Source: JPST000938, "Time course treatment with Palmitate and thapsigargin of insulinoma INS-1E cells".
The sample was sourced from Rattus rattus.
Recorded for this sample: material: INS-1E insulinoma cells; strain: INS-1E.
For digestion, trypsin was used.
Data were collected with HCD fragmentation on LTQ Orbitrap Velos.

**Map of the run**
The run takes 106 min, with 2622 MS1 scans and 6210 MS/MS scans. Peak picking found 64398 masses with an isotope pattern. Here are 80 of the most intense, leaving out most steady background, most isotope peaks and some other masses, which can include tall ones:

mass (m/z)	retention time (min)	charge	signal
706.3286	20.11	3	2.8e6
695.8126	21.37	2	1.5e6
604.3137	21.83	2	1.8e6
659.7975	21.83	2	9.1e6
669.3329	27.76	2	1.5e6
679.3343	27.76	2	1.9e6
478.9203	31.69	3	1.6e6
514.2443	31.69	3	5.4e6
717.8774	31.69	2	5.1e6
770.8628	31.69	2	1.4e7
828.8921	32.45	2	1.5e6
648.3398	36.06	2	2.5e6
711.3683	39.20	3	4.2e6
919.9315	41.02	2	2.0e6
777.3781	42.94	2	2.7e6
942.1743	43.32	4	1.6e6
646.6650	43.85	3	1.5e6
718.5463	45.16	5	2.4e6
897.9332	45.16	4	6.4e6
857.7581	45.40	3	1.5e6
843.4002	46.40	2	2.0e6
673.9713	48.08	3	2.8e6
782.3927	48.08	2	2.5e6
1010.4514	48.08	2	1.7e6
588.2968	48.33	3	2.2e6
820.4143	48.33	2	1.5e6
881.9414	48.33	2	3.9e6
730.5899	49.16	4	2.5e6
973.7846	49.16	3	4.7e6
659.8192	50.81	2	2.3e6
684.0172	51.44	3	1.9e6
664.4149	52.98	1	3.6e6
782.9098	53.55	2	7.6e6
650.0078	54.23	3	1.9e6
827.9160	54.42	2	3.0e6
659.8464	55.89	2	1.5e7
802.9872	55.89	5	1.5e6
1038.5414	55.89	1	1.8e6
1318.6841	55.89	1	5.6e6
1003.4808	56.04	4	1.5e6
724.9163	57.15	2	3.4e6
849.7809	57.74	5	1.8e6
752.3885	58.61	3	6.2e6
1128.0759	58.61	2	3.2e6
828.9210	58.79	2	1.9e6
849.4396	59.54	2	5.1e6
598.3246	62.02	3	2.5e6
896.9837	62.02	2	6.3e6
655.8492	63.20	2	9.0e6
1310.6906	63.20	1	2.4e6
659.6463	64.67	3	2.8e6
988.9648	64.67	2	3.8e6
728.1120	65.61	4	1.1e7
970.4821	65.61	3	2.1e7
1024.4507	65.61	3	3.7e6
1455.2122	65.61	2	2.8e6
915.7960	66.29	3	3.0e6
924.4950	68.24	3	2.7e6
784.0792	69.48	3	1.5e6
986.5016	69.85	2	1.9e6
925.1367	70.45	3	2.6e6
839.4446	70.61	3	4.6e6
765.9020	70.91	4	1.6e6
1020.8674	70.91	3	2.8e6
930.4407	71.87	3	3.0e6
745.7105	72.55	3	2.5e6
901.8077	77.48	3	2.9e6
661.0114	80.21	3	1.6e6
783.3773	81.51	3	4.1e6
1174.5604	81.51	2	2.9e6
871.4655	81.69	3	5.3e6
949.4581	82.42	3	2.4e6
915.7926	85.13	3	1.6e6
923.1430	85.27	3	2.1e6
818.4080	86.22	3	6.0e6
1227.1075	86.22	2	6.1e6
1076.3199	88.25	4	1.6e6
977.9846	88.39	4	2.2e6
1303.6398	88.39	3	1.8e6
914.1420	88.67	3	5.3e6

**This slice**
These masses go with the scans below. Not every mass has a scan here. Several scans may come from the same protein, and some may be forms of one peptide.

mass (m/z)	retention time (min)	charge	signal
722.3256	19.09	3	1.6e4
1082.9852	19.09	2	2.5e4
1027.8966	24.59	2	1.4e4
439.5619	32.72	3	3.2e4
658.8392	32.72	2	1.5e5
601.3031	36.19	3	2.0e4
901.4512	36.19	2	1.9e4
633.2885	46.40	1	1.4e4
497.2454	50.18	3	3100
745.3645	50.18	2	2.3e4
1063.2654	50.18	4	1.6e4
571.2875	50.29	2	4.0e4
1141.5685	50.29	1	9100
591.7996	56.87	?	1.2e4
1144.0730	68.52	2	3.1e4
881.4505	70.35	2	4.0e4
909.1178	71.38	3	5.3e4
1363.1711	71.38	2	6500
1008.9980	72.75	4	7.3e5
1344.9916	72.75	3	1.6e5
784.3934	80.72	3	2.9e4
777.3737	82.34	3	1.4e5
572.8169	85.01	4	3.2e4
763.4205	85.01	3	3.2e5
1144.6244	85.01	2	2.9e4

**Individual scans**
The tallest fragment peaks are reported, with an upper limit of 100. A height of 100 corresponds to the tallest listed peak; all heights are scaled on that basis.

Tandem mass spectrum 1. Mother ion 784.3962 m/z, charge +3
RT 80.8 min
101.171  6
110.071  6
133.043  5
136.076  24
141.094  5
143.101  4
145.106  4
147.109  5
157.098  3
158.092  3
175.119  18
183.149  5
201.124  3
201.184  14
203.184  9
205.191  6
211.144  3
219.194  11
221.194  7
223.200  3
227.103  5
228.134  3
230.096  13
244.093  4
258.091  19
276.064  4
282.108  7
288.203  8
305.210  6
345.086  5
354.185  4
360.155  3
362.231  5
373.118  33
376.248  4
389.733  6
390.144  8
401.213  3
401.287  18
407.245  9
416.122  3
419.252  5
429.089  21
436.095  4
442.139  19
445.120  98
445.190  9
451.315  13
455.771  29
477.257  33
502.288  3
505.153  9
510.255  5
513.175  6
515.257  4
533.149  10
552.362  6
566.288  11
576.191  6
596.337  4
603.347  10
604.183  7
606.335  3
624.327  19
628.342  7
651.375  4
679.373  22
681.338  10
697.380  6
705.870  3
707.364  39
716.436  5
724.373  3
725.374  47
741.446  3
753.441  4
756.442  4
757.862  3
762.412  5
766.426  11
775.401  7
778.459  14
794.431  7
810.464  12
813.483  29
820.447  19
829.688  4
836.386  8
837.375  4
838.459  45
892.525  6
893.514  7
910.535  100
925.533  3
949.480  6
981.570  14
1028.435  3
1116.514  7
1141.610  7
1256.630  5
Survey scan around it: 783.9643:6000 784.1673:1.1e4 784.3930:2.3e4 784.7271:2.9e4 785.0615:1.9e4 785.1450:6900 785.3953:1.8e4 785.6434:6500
Labelled peaks: y8 (910.535) | b4 (725.374) | b5 (838.459) | b4-H2O (707.364) | internal PC(cam)D (373.118) | b2 (477.257) | y7 (813.483) | y8^2+ (455.771) | b3 (624.327) | b5-H2O (820.447) | internal PC(cam) (258.091) | y1 (175.119) | y3 (401.287) | y9 (981.570) | internal PC(cam)-CO (230.096) | a5 (810.464) | y5 (603.347) | internal PC(cam)DC(cam) (533.149) | y7^2+ (407.245) | y2 (288.203) | internal PC(cam)DC(cam)A (604.183) | y10 (1141.610) | y8-NH3 (893.514) | y8-H2O (892.525) | whole tag (305.210) | a4 (697.380) | b1 (362.231) | y6 (716.436) | internal PPLSD (510.255) | imm(C(cam)) (133.043) | internal IP-CO (183.149) | y11 (1256.630) | internal C(cam)D (276.064) | a3 (596.337) | internal C(cam)DC(cam) (436.095) | internal LS (201.124) | y1-NH3 (158.092) | internal IP (211.144)
Likeliest peptide: (itraq8)-GDFTIPC(cam)DC(cam)APPLSDLLR (prob. 99%)
Protein: Serine/threonine-protein kinase STK11 (Stk11, D4AE59, Rattus norvegicus)

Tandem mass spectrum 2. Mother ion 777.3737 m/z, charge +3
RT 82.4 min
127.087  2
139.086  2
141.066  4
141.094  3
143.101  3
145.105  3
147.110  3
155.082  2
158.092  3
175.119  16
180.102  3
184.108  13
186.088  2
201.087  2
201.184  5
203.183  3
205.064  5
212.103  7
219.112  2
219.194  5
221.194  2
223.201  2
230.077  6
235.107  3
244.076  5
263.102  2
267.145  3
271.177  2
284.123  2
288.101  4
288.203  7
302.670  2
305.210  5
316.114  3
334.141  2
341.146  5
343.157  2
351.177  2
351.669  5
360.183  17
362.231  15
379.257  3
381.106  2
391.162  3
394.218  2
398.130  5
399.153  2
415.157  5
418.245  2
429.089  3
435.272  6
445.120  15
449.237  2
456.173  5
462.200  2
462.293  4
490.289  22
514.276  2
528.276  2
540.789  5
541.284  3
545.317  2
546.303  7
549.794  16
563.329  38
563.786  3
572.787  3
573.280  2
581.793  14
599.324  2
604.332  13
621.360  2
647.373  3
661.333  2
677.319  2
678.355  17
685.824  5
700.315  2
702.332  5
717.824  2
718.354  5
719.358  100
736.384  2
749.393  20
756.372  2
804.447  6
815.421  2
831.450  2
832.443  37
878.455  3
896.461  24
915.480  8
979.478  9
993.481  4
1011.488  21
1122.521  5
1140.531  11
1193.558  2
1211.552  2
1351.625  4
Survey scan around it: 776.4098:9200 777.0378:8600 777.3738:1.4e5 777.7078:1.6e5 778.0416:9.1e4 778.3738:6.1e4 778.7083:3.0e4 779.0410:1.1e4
Labelled peaks: nothing assigned
Likeliest peptide: no confident match

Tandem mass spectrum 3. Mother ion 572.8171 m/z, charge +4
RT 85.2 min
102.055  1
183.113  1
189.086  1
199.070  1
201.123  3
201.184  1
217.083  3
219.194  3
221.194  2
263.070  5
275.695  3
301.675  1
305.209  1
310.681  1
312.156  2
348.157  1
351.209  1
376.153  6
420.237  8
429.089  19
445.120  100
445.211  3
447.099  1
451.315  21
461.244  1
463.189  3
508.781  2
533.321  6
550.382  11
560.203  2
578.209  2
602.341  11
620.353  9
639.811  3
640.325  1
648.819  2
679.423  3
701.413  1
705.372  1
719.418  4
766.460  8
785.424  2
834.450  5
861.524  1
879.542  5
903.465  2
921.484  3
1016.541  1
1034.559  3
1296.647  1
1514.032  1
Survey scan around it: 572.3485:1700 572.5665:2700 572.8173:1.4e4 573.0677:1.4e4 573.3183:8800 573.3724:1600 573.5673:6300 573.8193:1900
Labelled peaks: y1 (451.315) | y2 (550.382) | b3-H2O (602.341) | b3 (620.353) | b1 (420.237) | y4 (766.460) | b2 (533.321) | internal LM(ox)D (376.153) | y5 (879.542) | b5 (834.450) | b4 (719.418) | internal DSLM(ox) (463.189) | b6 (921.484) | y2^2+ (275.695) | b7 (1034.559) | y3 (679.423) | b6-H2O (903.465) | y11^2+ (785.424) | imm(E) (102.055) | internal SLM(ox) (348.157) | b4-H2O (701.413) | whole tag (305.209) | b7-H2O (1016.541) | y5-H2O (861.524)
Likeliest peptide: (itraq8)-DLSVDSLM(ox)DILSEVK(itraq8) (prob. 99%)
Protein: Ubiquitin-like modifier activating enzyme 6 (Uba6, A0ABK0LTY5, Rattus norvegicus)

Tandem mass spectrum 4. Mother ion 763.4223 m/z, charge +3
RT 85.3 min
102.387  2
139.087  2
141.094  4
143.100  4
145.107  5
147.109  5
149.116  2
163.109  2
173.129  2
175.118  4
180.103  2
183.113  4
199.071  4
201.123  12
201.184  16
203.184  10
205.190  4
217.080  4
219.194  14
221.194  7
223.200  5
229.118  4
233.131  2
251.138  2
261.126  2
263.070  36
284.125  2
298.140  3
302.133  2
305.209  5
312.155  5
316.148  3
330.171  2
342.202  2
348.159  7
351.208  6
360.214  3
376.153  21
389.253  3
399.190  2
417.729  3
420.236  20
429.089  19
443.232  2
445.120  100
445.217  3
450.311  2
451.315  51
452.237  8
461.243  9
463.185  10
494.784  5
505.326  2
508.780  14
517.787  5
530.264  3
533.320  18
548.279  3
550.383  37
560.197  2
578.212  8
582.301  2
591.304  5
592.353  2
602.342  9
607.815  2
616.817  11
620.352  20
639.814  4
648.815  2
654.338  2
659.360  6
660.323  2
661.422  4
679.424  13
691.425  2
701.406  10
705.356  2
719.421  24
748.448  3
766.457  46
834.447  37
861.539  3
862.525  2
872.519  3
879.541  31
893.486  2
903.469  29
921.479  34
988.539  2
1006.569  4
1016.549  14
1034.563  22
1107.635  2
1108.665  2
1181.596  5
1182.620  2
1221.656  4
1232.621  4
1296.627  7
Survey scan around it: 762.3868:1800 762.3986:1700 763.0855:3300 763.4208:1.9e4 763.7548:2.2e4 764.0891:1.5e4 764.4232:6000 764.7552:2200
The same neutral mass as scan 3, at another charge and at about the same time. Recurring here: that scan's b5, b6, b7, y1, y2, y3, y4 and y5.
Labelled peaks: y1 (451.315) | y4 (766.457) | y2 (550.383) | b5 (834.447) | internal M(ox)D (263.070) | b6 (921.479) | y5 (879.541) | b6-H2O (903.469) | b4 (719.421) | b7 (1034.563) | internal LM(ox)D (376.153) | b3 (620.352) | b1 (420.236) | b2 (533.320) | b7-H2O (1016.549) | y3 (679.424) | internal LS (201.123) | internal DSLM(ox) (463.185) | b4-H2O (701.406) | b3-H2O (602.342) | b9 (1296.627) | internal SLM(ox) (348.159) | b8 (1181.596) | whole tag (305.209) | internal SE-H2O (199.071) | internal SE (217.080) | y3-H2O (661.422) | internal DI (229.118) | internal LS-H2O (183.113) | a7 (1006.569) | b9-CH4SO (1232.621) | internal DSL-H2O (298.140) | y4-H2O (748.448) | internal DSL (316.148) | internal LM(ox) (261.126) | a4 (691.425) | internal SVD-H2O (284.125) | internal LM(ox)-CO (233.131) | internal LS-CO (173.129) | a3 (592.353) | a6 (893.486) | a2 (505.326) | internal SVD (302.133) | internal DIL (342.202)
Likeliest peptide: (itraq8)-DLSVDSLM(ox)DILSEVK(itraq8) (prob. 99%)
Protein: Ubiquitin-like modifier activating enzyme 6 (Uba6, A0ABK0LTY5, Rattus norvegicus)

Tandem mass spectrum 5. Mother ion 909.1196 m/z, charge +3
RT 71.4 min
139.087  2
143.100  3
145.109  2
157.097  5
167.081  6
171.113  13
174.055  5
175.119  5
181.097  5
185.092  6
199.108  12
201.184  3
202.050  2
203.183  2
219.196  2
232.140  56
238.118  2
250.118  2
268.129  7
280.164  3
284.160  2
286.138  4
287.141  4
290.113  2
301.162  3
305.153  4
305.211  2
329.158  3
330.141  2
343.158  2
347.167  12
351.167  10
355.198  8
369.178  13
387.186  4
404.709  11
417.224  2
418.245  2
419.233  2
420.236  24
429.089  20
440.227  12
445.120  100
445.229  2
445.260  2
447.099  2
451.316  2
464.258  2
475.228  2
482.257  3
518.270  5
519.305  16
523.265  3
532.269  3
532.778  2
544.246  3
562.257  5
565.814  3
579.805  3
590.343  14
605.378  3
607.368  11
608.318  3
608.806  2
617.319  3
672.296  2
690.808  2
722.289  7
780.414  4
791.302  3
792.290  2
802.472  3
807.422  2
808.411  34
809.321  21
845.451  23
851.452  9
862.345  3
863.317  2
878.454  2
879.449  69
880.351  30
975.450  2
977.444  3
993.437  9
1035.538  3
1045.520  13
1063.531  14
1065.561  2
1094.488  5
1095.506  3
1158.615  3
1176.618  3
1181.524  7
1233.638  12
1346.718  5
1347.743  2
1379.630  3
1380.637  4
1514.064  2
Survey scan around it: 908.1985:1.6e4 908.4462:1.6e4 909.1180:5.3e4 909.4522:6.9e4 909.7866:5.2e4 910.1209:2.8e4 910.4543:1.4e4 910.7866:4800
Labelled peaks: b5 (879.449) | y2 (232.140) | b4 (808.411) | y8 (880.351) | b1 (420.236) | y7 (809.321) | b2 (519.305) | b3 (590.343) | b7 (1063.531) | b7-H2O (1045.520) | internal VA (171.113) | b9 (1233.638) | y3 (347.167) | internal PT (199.108) | a5 (851.452) | y9 (993.437) | internal PSIG (355.198) | internal PTS-H2O (268.129) | y11 (1181.524) | y6 (722.289) | internal PS (185.092) | internal PS-H2O (167.081) | y1 (175.119) | internal PS-CO (157.097) | y10 (1094.488) | internal PT-H2O (181.097) | y5 (562.257) | b10 (1346.718) | internal PTST (387.186) | internal PTS (286.138) | y13 iso1 (1380.637) | a4 (780.414) | b8 (1176.618) | y8-H2O (862.345) | y5-H2O (544.246) | y21-NH3^2+ (1095.506) | b8-H2O (1158.615) | y13 (1379.630) | y7-H2O (791.302) | y3-H2O (329.158) | a7 (1035.538) | internal AW(diox) (290.113) | y4^2+ (238.118) | y4 (475.228) | b10 iso1 (1347.743) | y7-NH3 (792.290) | y3-NH3 (330.141) | whole tag (305.211) | y8-NH3 (863.317)
Likeliest peptide: (itraq8)-DVAW(diox)APSIGLPTSTIASC(cam)SQDGR (prob. 90%)
Protein: Protein SEC13 homolog (Sec13, Q5XFW8, Rattus norvegicus)

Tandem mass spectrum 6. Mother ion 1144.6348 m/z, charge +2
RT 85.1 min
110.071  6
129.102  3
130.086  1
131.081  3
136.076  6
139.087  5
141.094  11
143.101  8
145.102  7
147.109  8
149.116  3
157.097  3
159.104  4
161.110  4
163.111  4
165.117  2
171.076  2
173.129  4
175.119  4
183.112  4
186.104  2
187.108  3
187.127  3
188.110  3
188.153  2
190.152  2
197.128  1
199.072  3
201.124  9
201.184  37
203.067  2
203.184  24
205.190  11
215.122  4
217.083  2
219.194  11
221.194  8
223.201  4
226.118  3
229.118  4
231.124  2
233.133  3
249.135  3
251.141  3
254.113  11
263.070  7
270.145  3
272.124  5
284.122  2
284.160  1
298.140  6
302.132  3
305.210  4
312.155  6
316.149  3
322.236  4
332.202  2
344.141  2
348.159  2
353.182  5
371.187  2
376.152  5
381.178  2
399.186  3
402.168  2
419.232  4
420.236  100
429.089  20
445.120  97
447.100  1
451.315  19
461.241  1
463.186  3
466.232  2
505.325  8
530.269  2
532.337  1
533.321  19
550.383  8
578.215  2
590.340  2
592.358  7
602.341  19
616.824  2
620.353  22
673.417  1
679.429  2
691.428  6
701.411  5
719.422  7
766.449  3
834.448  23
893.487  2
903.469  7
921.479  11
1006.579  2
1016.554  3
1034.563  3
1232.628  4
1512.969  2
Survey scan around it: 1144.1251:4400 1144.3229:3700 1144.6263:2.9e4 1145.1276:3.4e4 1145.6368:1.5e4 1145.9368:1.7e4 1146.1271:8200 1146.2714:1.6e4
Same neutral mass as scan 4, at another charge and at about the same time. Recurring here: that scan's b3, b4, b5, b6, b7, y1, y2 and y3.
Labelled peaks: b1 (420.236) | b5 (834.448) | b3 (620.353) | b3-H2O (602.341) | b2 (533.321) | y1 (451.315) | b6 (921.479) | a2 (505.325) | y2 (550.383) | b6-H2O (903.469) | b4 (719.422) | a3 (592.358) | a4 (691.428) | internal DSL-H2O (298.140) | b4-H2O (701.411) | internal LM(ox)D (376.152) | b9-CH4SO (1232.628) | whole tag (305.210) | internal DSLM(ox) (463.186) | internal DSL (316.149) | b7 (1034.563) | internal SVD (302.132) | b7-H2O (1016.554) | a6 (893.487) | internal SVD-H2O (284.122) | internal SLM(ox) (348.159) | y3 (679.429) | a7 (1006.579)
Likeliest peptide: (itraq8)-DLSVDSLM(ox)DILSEVK(itraq8) (prob. 90%)
Protein: Ubiquitin-like modifier activating enzyme 6 (Uba6, A0ABK0LTY5, Rattus norvegicus)

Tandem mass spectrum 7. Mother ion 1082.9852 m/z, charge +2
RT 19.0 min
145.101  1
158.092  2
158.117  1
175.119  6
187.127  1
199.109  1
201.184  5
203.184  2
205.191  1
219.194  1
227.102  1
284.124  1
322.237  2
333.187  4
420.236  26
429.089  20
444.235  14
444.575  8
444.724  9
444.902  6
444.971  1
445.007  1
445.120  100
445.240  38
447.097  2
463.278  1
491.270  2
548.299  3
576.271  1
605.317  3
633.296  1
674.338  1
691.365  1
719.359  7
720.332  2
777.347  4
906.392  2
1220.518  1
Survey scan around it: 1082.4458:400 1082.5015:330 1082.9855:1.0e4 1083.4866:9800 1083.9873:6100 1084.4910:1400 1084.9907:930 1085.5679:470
Labelled peaks: b1 (420.236) | b5 (719.359) | y1 (175.119) | y9 (777.347) | y3 (333.187) | b4 (605.317) | b3 (548.299) | y1-NH3 (158.092) | b2 (491.270) | y10 (906.392) | y8 (720.332) | y6 (576.271) | y13 (1220.518) | a5 (691.365) | y7 (633.296) | internal PEG (284.124) | a2 (463.278)
Likeliest peptide: (itraq8)-DAGGNPEGQEEGSGGGESAR (prob. 99%)
Protein: Family with sequence similarity 83, member F (Fam83f, D3ZAT7, Rattus norvegicus)

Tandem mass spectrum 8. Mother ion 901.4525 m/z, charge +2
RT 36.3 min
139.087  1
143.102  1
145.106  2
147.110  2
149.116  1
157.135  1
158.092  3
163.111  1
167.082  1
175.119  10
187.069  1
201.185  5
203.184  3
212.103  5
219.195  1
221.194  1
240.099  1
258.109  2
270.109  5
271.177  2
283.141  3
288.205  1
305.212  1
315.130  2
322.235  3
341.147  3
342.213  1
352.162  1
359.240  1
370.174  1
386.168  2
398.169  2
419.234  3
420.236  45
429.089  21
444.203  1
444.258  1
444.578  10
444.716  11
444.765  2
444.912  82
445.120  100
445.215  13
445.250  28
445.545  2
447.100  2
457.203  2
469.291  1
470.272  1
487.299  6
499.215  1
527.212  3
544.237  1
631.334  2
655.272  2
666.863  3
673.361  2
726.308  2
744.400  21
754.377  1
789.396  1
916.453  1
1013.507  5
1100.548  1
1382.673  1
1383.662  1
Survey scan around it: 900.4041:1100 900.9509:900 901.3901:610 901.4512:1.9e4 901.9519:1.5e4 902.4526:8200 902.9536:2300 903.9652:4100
Labelled peaks: b1 (420.236) | y7 (744.400) | y1 (175.119) | y4 (487.299) | internal PGD (270.109) | y10 (1013.507) | internal PNA (283.141) | internal PGDA (341.147) | y1-NH3 (158.092) | internal PGDAGE (527.212) | y2-NH3 (271.177) | internal AGE (258.109) | internal AGEQ (386.168) | internal GEQ (315.130) | y6 (673.361) | b3 (631.334) | internal PGDAG (398.169) | y9 (916.453) | y3 (359.240) | y11 (1100.548) | y3-NH3 (342.213) | y14 iso1 (1383.662) | y14 (1382.673) | whole tag (305.212) | y2 (288.205) | y4-NH3 (470.272) | internal AGE-H2O (240.099) | internal PNAS (370.174) | y4-H2O (469.291) | b5 (789.396)
Likeliest peptide: (itraq8)-DPNASPGDAGEQAIR (prob. 99%)
Protein: Vinculin (Vcl, P85972, Rattus norvegicus)

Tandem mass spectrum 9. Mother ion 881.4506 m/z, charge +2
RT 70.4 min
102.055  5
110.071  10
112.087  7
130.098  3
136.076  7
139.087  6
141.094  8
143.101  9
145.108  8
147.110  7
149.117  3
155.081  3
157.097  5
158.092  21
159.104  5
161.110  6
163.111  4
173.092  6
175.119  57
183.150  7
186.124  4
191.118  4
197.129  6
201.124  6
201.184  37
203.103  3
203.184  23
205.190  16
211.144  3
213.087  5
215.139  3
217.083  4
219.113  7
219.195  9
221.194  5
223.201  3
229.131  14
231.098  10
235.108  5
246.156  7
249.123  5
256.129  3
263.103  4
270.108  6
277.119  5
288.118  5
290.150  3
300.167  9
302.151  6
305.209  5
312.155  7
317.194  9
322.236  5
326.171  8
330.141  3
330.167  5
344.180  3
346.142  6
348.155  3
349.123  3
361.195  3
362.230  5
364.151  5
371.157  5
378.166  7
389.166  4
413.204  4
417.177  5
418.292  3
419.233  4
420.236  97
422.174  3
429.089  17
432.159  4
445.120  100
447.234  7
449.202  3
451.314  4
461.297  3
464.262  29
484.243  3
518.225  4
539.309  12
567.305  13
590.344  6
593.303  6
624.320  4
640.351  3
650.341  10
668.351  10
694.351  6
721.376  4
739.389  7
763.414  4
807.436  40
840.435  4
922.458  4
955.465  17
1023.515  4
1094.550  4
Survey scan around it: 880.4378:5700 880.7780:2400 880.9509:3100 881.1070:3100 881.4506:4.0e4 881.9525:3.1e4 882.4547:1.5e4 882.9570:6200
Labelled peaks: b1 (420.236) | y1 (175.119) | y7 (807.436) | y4 (464.262) | y1-NH3 (158.092) | b6 (955.465) | y2-NH3 (229.131) | b2 (567.305) | a2 (539.309) | b3 (668.351) | internal TE (231.098) | b3-H2O (650.341) | y3 (317.194) | y3-NH3 (300.167) | internal LTE-H2O (326.171) | internal TEF (378.166) | internal TDL-H2O (312.155) | internal FA (219.113) | y2 (246.156) | y4-NH3 (447.234) | b4 (739.389) | imm(R-NH3) (112.087) | internal LT-H2O (197.129) | y6 (694.351) | internal ATD-H2O (270.108) | y5 (593.303) | internal TA (173.092) | internal TE-H2O (213.087) | internal FT (249.123) | imm(E) (102.055) | internal EF (277.119) | internal ATD (288.118) | whole tag (305.209) | internal TDL (330.167) | y10 (1094.550) | y8 (922.458) | internal TATD (389.166) | internal FA-CO (191.118) | internal TD (217.083) | y9 (1023.515) | b5 (840.435) | b4-H2O (721.376) | internal LT (215.139) | internal TA-H2O (155.081) | internal EFA (348.155) | internal FAA (290.150) | internal EFA-H2O (330.141) | internal TEFA (449.202) | internal LTE (344.180) | internal TE-CO (203.103) | a3 (640.351)
Likeliest peptide: (itraq8)-DFTATDLTEFAAR (prob. 99%)
Protein: 3-ketoacyl-CoA thiolase, mitochondrial (Acaa2, P13437, Rattus norvegicus)

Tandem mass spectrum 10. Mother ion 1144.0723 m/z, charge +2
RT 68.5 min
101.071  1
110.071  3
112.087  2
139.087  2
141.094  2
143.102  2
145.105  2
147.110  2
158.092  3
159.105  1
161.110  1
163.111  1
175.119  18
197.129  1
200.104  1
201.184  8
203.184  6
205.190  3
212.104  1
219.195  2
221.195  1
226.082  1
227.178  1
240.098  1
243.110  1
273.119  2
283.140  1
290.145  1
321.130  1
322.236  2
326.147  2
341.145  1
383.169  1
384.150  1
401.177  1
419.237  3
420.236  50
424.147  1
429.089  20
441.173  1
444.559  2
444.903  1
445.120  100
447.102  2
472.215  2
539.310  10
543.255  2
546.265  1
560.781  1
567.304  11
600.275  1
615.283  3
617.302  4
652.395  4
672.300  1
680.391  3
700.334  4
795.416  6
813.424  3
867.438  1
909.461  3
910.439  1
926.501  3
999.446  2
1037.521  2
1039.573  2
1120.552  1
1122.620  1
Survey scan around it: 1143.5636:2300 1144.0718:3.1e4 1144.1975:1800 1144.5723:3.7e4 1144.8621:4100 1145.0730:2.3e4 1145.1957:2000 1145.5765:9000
Labelled peaks: b1 (420.236) | y1 (175.119) | b2 (567.304) | a2 (539.310) | b4 (795.416) | y5 (617.302) | a3 (652.395) | y6-CH4SO (700.334) | b3 (680.391) | y1-NH3 (158.092) | y8-CH4SO (926.501) | b5 (909.461) | y7-CH4SO (813.424) | imm(R-NH3) (112.087) | b6 (1037.521) | y2-NH3 (273.119) | y4 (546.265) | y3-NH3 (401.177) | y2 (290.145) | imm(Q) (101.071) | b7-CH4SO (1120.552) | y5-NH3 (600.275)
Likeliest peptide: (itraq8)-DFIDNQM(ox)LLLM(ox)AQQDR (prob. 99%)
Protein: Protein phosphatase Slingshot homolog 3 (Ssh3, Q5XIS1, Rattus norvegicus)

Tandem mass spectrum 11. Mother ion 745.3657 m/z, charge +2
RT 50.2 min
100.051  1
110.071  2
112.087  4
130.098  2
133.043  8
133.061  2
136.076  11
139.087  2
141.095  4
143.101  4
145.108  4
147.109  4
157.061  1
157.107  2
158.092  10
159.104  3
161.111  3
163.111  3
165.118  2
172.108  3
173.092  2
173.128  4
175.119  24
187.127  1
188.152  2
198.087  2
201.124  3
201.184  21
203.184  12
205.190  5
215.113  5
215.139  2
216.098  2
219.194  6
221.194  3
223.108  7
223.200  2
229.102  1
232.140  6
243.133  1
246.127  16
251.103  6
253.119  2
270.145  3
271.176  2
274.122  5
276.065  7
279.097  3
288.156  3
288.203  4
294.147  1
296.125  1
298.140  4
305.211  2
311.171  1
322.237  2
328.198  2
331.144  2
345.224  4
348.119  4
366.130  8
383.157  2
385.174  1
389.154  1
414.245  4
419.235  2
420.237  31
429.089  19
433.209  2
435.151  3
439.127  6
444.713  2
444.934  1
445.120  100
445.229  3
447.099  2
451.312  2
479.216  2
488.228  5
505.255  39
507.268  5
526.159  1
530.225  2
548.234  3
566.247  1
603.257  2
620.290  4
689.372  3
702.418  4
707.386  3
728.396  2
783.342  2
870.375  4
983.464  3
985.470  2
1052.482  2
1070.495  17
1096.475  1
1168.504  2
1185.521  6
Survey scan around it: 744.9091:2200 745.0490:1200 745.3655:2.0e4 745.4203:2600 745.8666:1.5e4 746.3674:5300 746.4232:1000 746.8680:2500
Labelled peaks: y4 (505.255) | b1 (420.237) | y1 (175.119) | y9 (1070.495) | imm(Y) (136.076) | y1-NH3 (158.092) | internal SYD (366.130) | imm(C(cam)) (133.043) | y2 (232.140) | internal YDC(cam) (439.127) | b2 (507.268) | y2-NH3 (215.113) | y4-NH3 (488.228) | y7 (870.375) | imm(R-NH3) (112.087) | y5 (620.290) | y3 (345.224) | internal SYD-H2O (348.119) | internal SLS (288.156) | y8 (983.464) | internal SLS-H2O (270.145) | b4 (707.386) | b4-H2O (689.372) | y3-NH3 (328.198) | y5-NH3 (603.257) | y6 (783.342) | y1-H2O (157.107) | whole tag (305.211) | internal C(cam)IG (331.144) | b6 (985.470) | internal LSYD (479.216) | y9-H2O (1052.482) | internal SYDC(cam) (526.159) | internal DC(cam)I (389.154)
Likeliest peptide: (itraq8)-N(deam)SLSYDC(cam)IGR (prob. 99%)
Protein: Hydroxymethylglutaryl-CoA synthase, cytoplasmic (Hmgcs1, P17425, Rattus norvegicus)

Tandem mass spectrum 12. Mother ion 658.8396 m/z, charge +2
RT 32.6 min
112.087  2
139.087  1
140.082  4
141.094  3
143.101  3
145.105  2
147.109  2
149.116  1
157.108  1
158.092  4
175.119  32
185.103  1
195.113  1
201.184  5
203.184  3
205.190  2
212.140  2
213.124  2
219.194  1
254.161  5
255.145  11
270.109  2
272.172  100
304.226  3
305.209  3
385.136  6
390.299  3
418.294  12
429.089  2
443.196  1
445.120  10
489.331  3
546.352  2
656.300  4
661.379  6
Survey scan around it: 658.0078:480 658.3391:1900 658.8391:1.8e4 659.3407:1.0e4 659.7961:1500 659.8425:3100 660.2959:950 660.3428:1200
Labelled peaks: y2 (272.172) | y1 (175.119) | b1 (418.294) | y2-NH3 (255.145) | b4 (661.379) | internal DPGD (385.136) | y2-H2O (254.161) | y6 (656.300) | y1-NH3 (158.092) | a1 (390.299) | b2 (489.331) | whole tag (305.209) | internal GDP (270.109) | imm(R-NH3) (112.087) | b3 (546.352) | y1-H2O (157.108)
Likeliest peptide: (itraq8)-LAGDPGDDPR (prob. 99%)
Protein: Chronophin (Pdxp, Q8VD52, Rattus norvegicus)

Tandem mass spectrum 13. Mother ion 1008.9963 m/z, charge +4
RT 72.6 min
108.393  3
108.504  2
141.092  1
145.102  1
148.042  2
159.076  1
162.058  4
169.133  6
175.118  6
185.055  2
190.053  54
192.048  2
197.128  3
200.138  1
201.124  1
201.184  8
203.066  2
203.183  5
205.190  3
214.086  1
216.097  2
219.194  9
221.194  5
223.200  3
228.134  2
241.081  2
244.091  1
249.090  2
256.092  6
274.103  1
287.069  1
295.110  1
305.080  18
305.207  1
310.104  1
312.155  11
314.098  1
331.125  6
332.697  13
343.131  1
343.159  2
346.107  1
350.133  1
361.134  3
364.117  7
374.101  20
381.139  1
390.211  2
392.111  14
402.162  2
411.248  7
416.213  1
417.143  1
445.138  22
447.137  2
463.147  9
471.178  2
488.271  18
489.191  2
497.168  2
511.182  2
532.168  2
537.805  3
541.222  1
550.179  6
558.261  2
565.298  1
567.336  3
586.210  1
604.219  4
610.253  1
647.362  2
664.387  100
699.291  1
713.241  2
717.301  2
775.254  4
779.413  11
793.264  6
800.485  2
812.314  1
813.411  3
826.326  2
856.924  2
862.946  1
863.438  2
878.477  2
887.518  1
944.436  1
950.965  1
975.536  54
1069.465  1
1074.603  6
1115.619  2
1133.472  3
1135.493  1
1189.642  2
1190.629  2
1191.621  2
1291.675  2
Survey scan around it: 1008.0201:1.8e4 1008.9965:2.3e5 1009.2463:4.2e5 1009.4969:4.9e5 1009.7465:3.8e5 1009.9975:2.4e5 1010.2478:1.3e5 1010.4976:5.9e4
Labelled peaks: y6 (664.387) | y9 (975.536) | b1 (190.053) | b4-H2O (445.138) | b3-H2O (374.101) | b2 (305.080) | y9^2+ (488.271) | b3 (392.111) | y6^2+ (332.697) | internal DVP (312.155) | y7 (779.413) | b4 (463.147) | y3 (411.248) | a3 (364.117) | y1 (175.118) | b7 (793.264) | y10 (1074.603) | internal DSA-H2O (256.092) | b5 (550.179) | internal VP-CO (169.133) | internal SQD (331.125) | a1 (162.058) | b7-H2O (775.254) | y5 (567.336) | b10 (1133.472) | internal DSAS (361.134) | y10^2+ (537.805) | internal VP (197.128) | internal DS (203.066) | y8 (878.477) | internal SDFM(ox) (497.168) | b5-H2O (532.168) | internal DIN (343.159) | internal SQ (216.097) | internal IN (228.134) | internal M(ox)T (249.090) | internal DFM(ox)T (511.182) | internal ASQD (402.162) | y6-NH3 (647.362) | internal PNK(itraq8)GV (800.485) | internal DS-H2O (185.055) | b2-CH4SO (241.081) | y7^2+ (390.211) | internal FM(ox) (295.110) | internal LS (201.124) | internal DSA (274.103) | b2-H2O (287.069) | internal QD (244.091) | internal SA (159.076) | whole tag (305.207) | internal IN-CO (200.138) | b10-CH4SO (1069.465) | internal PVDPGV (565.298) | internal SDF (350.133)
Likeliest peptide: (ac)-M(ox)DSASQDINLNSPNK(itraq8)GVLSDFM(ox)TDVPVDPGVVHR (prob. 90%)
Protein: Tumor protein D54 (Tpd52l2, Q6PCT3, Rattus norvegicus)

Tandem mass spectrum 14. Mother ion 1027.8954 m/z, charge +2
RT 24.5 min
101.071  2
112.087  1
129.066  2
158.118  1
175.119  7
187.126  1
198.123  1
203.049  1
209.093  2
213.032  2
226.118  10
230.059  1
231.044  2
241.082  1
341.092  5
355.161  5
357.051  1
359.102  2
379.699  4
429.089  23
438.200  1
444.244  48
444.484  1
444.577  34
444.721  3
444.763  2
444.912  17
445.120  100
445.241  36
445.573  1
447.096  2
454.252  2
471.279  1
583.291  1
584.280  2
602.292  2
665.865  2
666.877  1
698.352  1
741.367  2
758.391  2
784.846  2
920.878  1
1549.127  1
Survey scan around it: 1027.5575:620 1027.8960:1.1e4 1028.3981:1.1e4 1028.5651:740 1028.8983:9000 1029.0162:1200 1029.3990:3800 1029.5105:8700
Labelled peaks: nothing assigned
Likeliest peptide: unassigned

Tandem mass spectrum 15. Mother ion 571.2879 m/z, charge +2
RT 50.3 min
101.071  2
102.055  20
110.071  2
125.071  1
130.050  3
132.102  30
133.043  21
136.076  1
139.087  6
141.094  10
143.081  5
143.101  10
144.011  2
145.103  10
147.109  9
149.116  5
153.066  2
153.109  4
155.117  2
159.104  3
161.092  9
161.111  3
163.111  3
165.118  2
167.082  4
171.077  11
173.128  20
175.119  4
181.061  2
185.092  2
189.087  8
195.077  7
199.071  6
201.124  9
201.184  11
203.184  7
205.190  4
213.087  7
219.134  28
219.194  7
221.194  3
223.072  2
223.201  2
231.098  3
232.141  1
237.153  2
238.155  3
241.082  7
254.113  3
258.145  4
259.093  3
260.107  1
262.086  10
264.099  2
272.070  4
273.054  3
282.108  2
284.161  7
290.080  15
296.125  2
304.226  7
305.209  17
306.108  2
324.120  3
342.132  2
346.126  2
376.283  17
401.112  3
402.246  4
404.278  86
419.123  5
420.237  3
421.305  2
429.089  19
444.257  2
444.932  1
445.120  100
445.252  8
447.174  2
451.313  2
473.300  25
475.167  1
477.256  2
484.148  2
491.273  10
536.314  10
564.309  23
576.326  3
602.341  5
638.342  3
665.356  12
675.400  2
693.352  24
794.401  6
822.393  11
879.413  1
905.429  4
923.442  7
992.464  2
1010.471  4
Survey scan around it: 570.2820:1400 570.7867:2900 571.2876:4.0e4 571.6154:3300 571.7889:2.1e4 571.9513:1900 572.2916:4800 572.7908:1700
Labelled peaks: b1 (404.278) | y1 (132.102) | y2 (219.134) | b3 (693.352) | b2 (564.309) | imm(C(cam)) (133.043) | imm(E) (102.055) | a1 (376.283) | whole tag (305.209) | a3 (665.356) | b4 (822.393) | a2 (536.314) | y2-H2O (201.124) | b5 (923.442) | a4 (794.401) | internal C(cam)EE (419.123) | b6 (1010.471) | b5-H2O (905.429) | internal C(cam)EE-H2O (401.112) | b6-H2O (992.464) | internal EETS (447.174)
Likeliest peptide: (itraq8)-VC(cam)EETSL (prob. 99%)
Protein: ubiquitinyl hydrolase 1 (Otulin, B0BMY6, Rattus norvegicus)

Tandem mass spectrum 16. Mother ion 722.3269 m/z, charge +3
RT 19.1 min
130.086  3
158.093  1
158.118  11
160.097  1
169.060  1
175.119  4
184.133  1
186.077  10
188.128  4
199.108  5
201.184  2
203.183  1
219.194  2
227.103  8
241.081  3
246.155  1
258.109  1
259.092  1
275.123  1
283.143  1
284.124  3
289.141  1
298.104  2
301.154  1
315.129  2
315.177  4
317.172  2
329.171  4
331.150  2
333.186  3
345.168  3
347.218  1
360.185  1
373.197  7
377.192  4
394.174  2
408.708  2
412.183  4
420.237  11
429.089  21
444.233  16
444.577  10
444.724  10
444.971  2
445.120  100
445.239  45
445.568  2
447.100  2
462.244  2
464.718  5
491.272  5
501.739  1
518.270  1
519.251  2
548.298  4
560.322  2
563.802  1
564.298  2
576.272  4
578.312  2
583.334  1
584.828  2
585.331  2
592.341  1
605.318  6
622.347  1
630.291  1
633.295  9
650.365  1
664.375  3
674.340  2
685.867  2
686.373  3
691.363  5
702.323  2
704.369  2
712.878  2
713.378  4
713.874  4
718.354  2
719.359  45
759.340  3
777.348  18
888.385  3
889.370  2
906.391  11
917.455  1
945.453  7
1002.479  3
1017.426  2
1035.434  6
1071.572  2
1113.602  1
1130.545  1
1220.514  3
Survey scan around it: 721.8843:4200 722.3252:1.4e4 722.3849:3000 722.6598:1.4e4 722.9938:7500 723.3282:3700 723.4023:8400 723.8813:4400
Same neutral mass as scan 7, in a different charge state and at about the same time. Shared peaks include that scan's b5, y1, y3, y6, y7, y9, y10 and y13.
Labelled peaks: b5 (719.359) | y9 (777.348) | b1 (420.237) | y10 (906.391) | y7 (633.295) | b7 (945.453) | b4 (605.318) | y11 (1035.434) | b2 (491.272) | a5 (691.363) | y6 (576.272) | y1 (175.119) | y3-H2O (315.177) | internal PEGQ (412.183) | b3 (548.298) | y3 (333.186) | y10-H2O (888.385) | internal PEG (284.124) | b8 (1002.479) | y13 (1220.514) | y9-H2O (759.340) | y11-H2O (1017.426) | y5 (519.251) | y10-NH3 (889.370) | internal EGQ (315.129) | y2 (246.155) | b9 (1130.545) | a7 (917.455) | y1-NH3 (158.093)
Likeliest peptide: (itraq8)-DAGGNPEGQEEGSGGGESAR (prob. 99%)
Protein: Family with sequence similarity 83, member F (Fam83f, D3ZAT7, Rattus norvegicus)

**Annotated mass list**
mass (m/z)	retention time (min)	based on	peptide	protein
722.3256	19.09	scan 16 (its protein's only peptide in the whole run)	(itraq8)-DAGGNPEGQEEGSGGGESAR	Fam83f (rests on one peptide)
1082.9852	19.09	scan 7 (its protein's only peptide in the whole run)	(itraq8)-DAGGNPEGQEEGSGGGESAR	Fam83f (rests on one peptide)
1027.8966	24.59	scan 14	no label	-
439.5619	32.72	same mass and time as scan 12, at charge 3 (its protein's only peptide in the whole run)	(itraq8)-LAGDPGDDPR	Pdxp (rests on one peptide)
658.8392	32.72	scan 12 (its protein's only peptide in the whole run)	(itraq8)-LAGDPGDDPR	Pdxp (rests on one peptide)
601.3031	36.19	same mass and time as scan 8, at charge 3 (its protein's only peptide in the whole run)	(itraq8)-DPNASPGDAGEQAIR	Vcl (rests on one peptide)
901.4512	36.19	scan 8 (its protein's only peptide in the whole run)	(itraq8)-DPNASPGDAGEQAIR	Vcl (rests on one peptide)
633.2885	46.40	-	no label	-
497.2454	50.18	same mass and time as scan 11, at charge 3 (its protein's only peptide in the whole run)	(itraq8)-N(deam)SLSYDC(cam)IGR	Hmgcs1 (rests on one peptide)
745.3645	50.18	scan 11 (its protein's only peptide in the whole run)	(itraq8)-N(deam)SLSYDC(cam)IGR	Hmgcs1 (rests on one peptide)
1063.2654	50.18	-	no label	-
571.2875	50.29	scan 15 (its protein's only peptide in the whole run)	(itraq8)-VC(cam)EETSL	Otulin (rests on one peptide)
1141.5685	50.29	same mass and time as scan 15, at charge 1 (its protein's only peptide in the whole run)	(itraq8)-VC(cam)EETSL	Otulin (rests on one peptide)
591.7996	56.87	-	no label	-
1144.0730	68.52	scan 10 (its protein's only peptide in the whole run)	(itraq8)-DFIDNQM(ox)LLLM(ox)AQQDR	Ssh3 (rests on one peptide)
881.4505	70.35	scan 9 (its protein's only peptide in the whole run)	(itraq8)-DFTATDLTEFAAR	Acaa2 (rests on one peptide)
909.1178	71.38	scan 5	(itraq8)-DVAW(diox)APSIGLPTSTIASC(cam)SQDGR	Sec13
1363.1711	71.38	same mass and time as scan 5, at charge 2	(itraq8)-DVAW(diox)APSIGLPTSTIASC(cam)SQDGR	Sec13
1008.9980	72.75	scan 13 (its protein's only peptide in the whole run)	(ac)-M(ox)DSASQDINLNSPNK(itraq8)GVLSDFM(ox)TDVPVDPGVVHR	Tpd52l2 (rests on one peptide)
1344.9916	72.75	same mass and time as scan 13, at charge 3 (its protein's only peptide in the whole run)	(ac)-M(ox)DSASQDINLNSPNK(itraq8)GVLSDFM(ox)TDVPVDPGVVHR	Tpd52l2 (rests on one peptide)
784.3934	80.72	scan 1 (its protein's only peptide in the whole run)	(itraq8)-GDFTIPC(cam)DC(cam)APPLSDLLR	Stk11 (rests on one peptide)
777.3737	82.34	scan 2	no label	-
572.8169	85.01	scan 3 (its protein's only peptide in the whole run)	(itraq8)-DLSVDSLM(ox)DILSEVK(itraq8)	Uba6 (rests on one peptide)
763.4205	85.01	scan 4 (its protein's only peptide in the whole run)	(itraq8)-DLSVDSLM(ox)DILSEVK(itraq8)	Uba6 (rests on one peptide)
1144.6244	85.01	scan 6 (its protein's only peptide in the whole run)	(itraq8)-DLSVDSLM(ox)DILSEVK(itraq8)	Uba6 (rests on one peptide)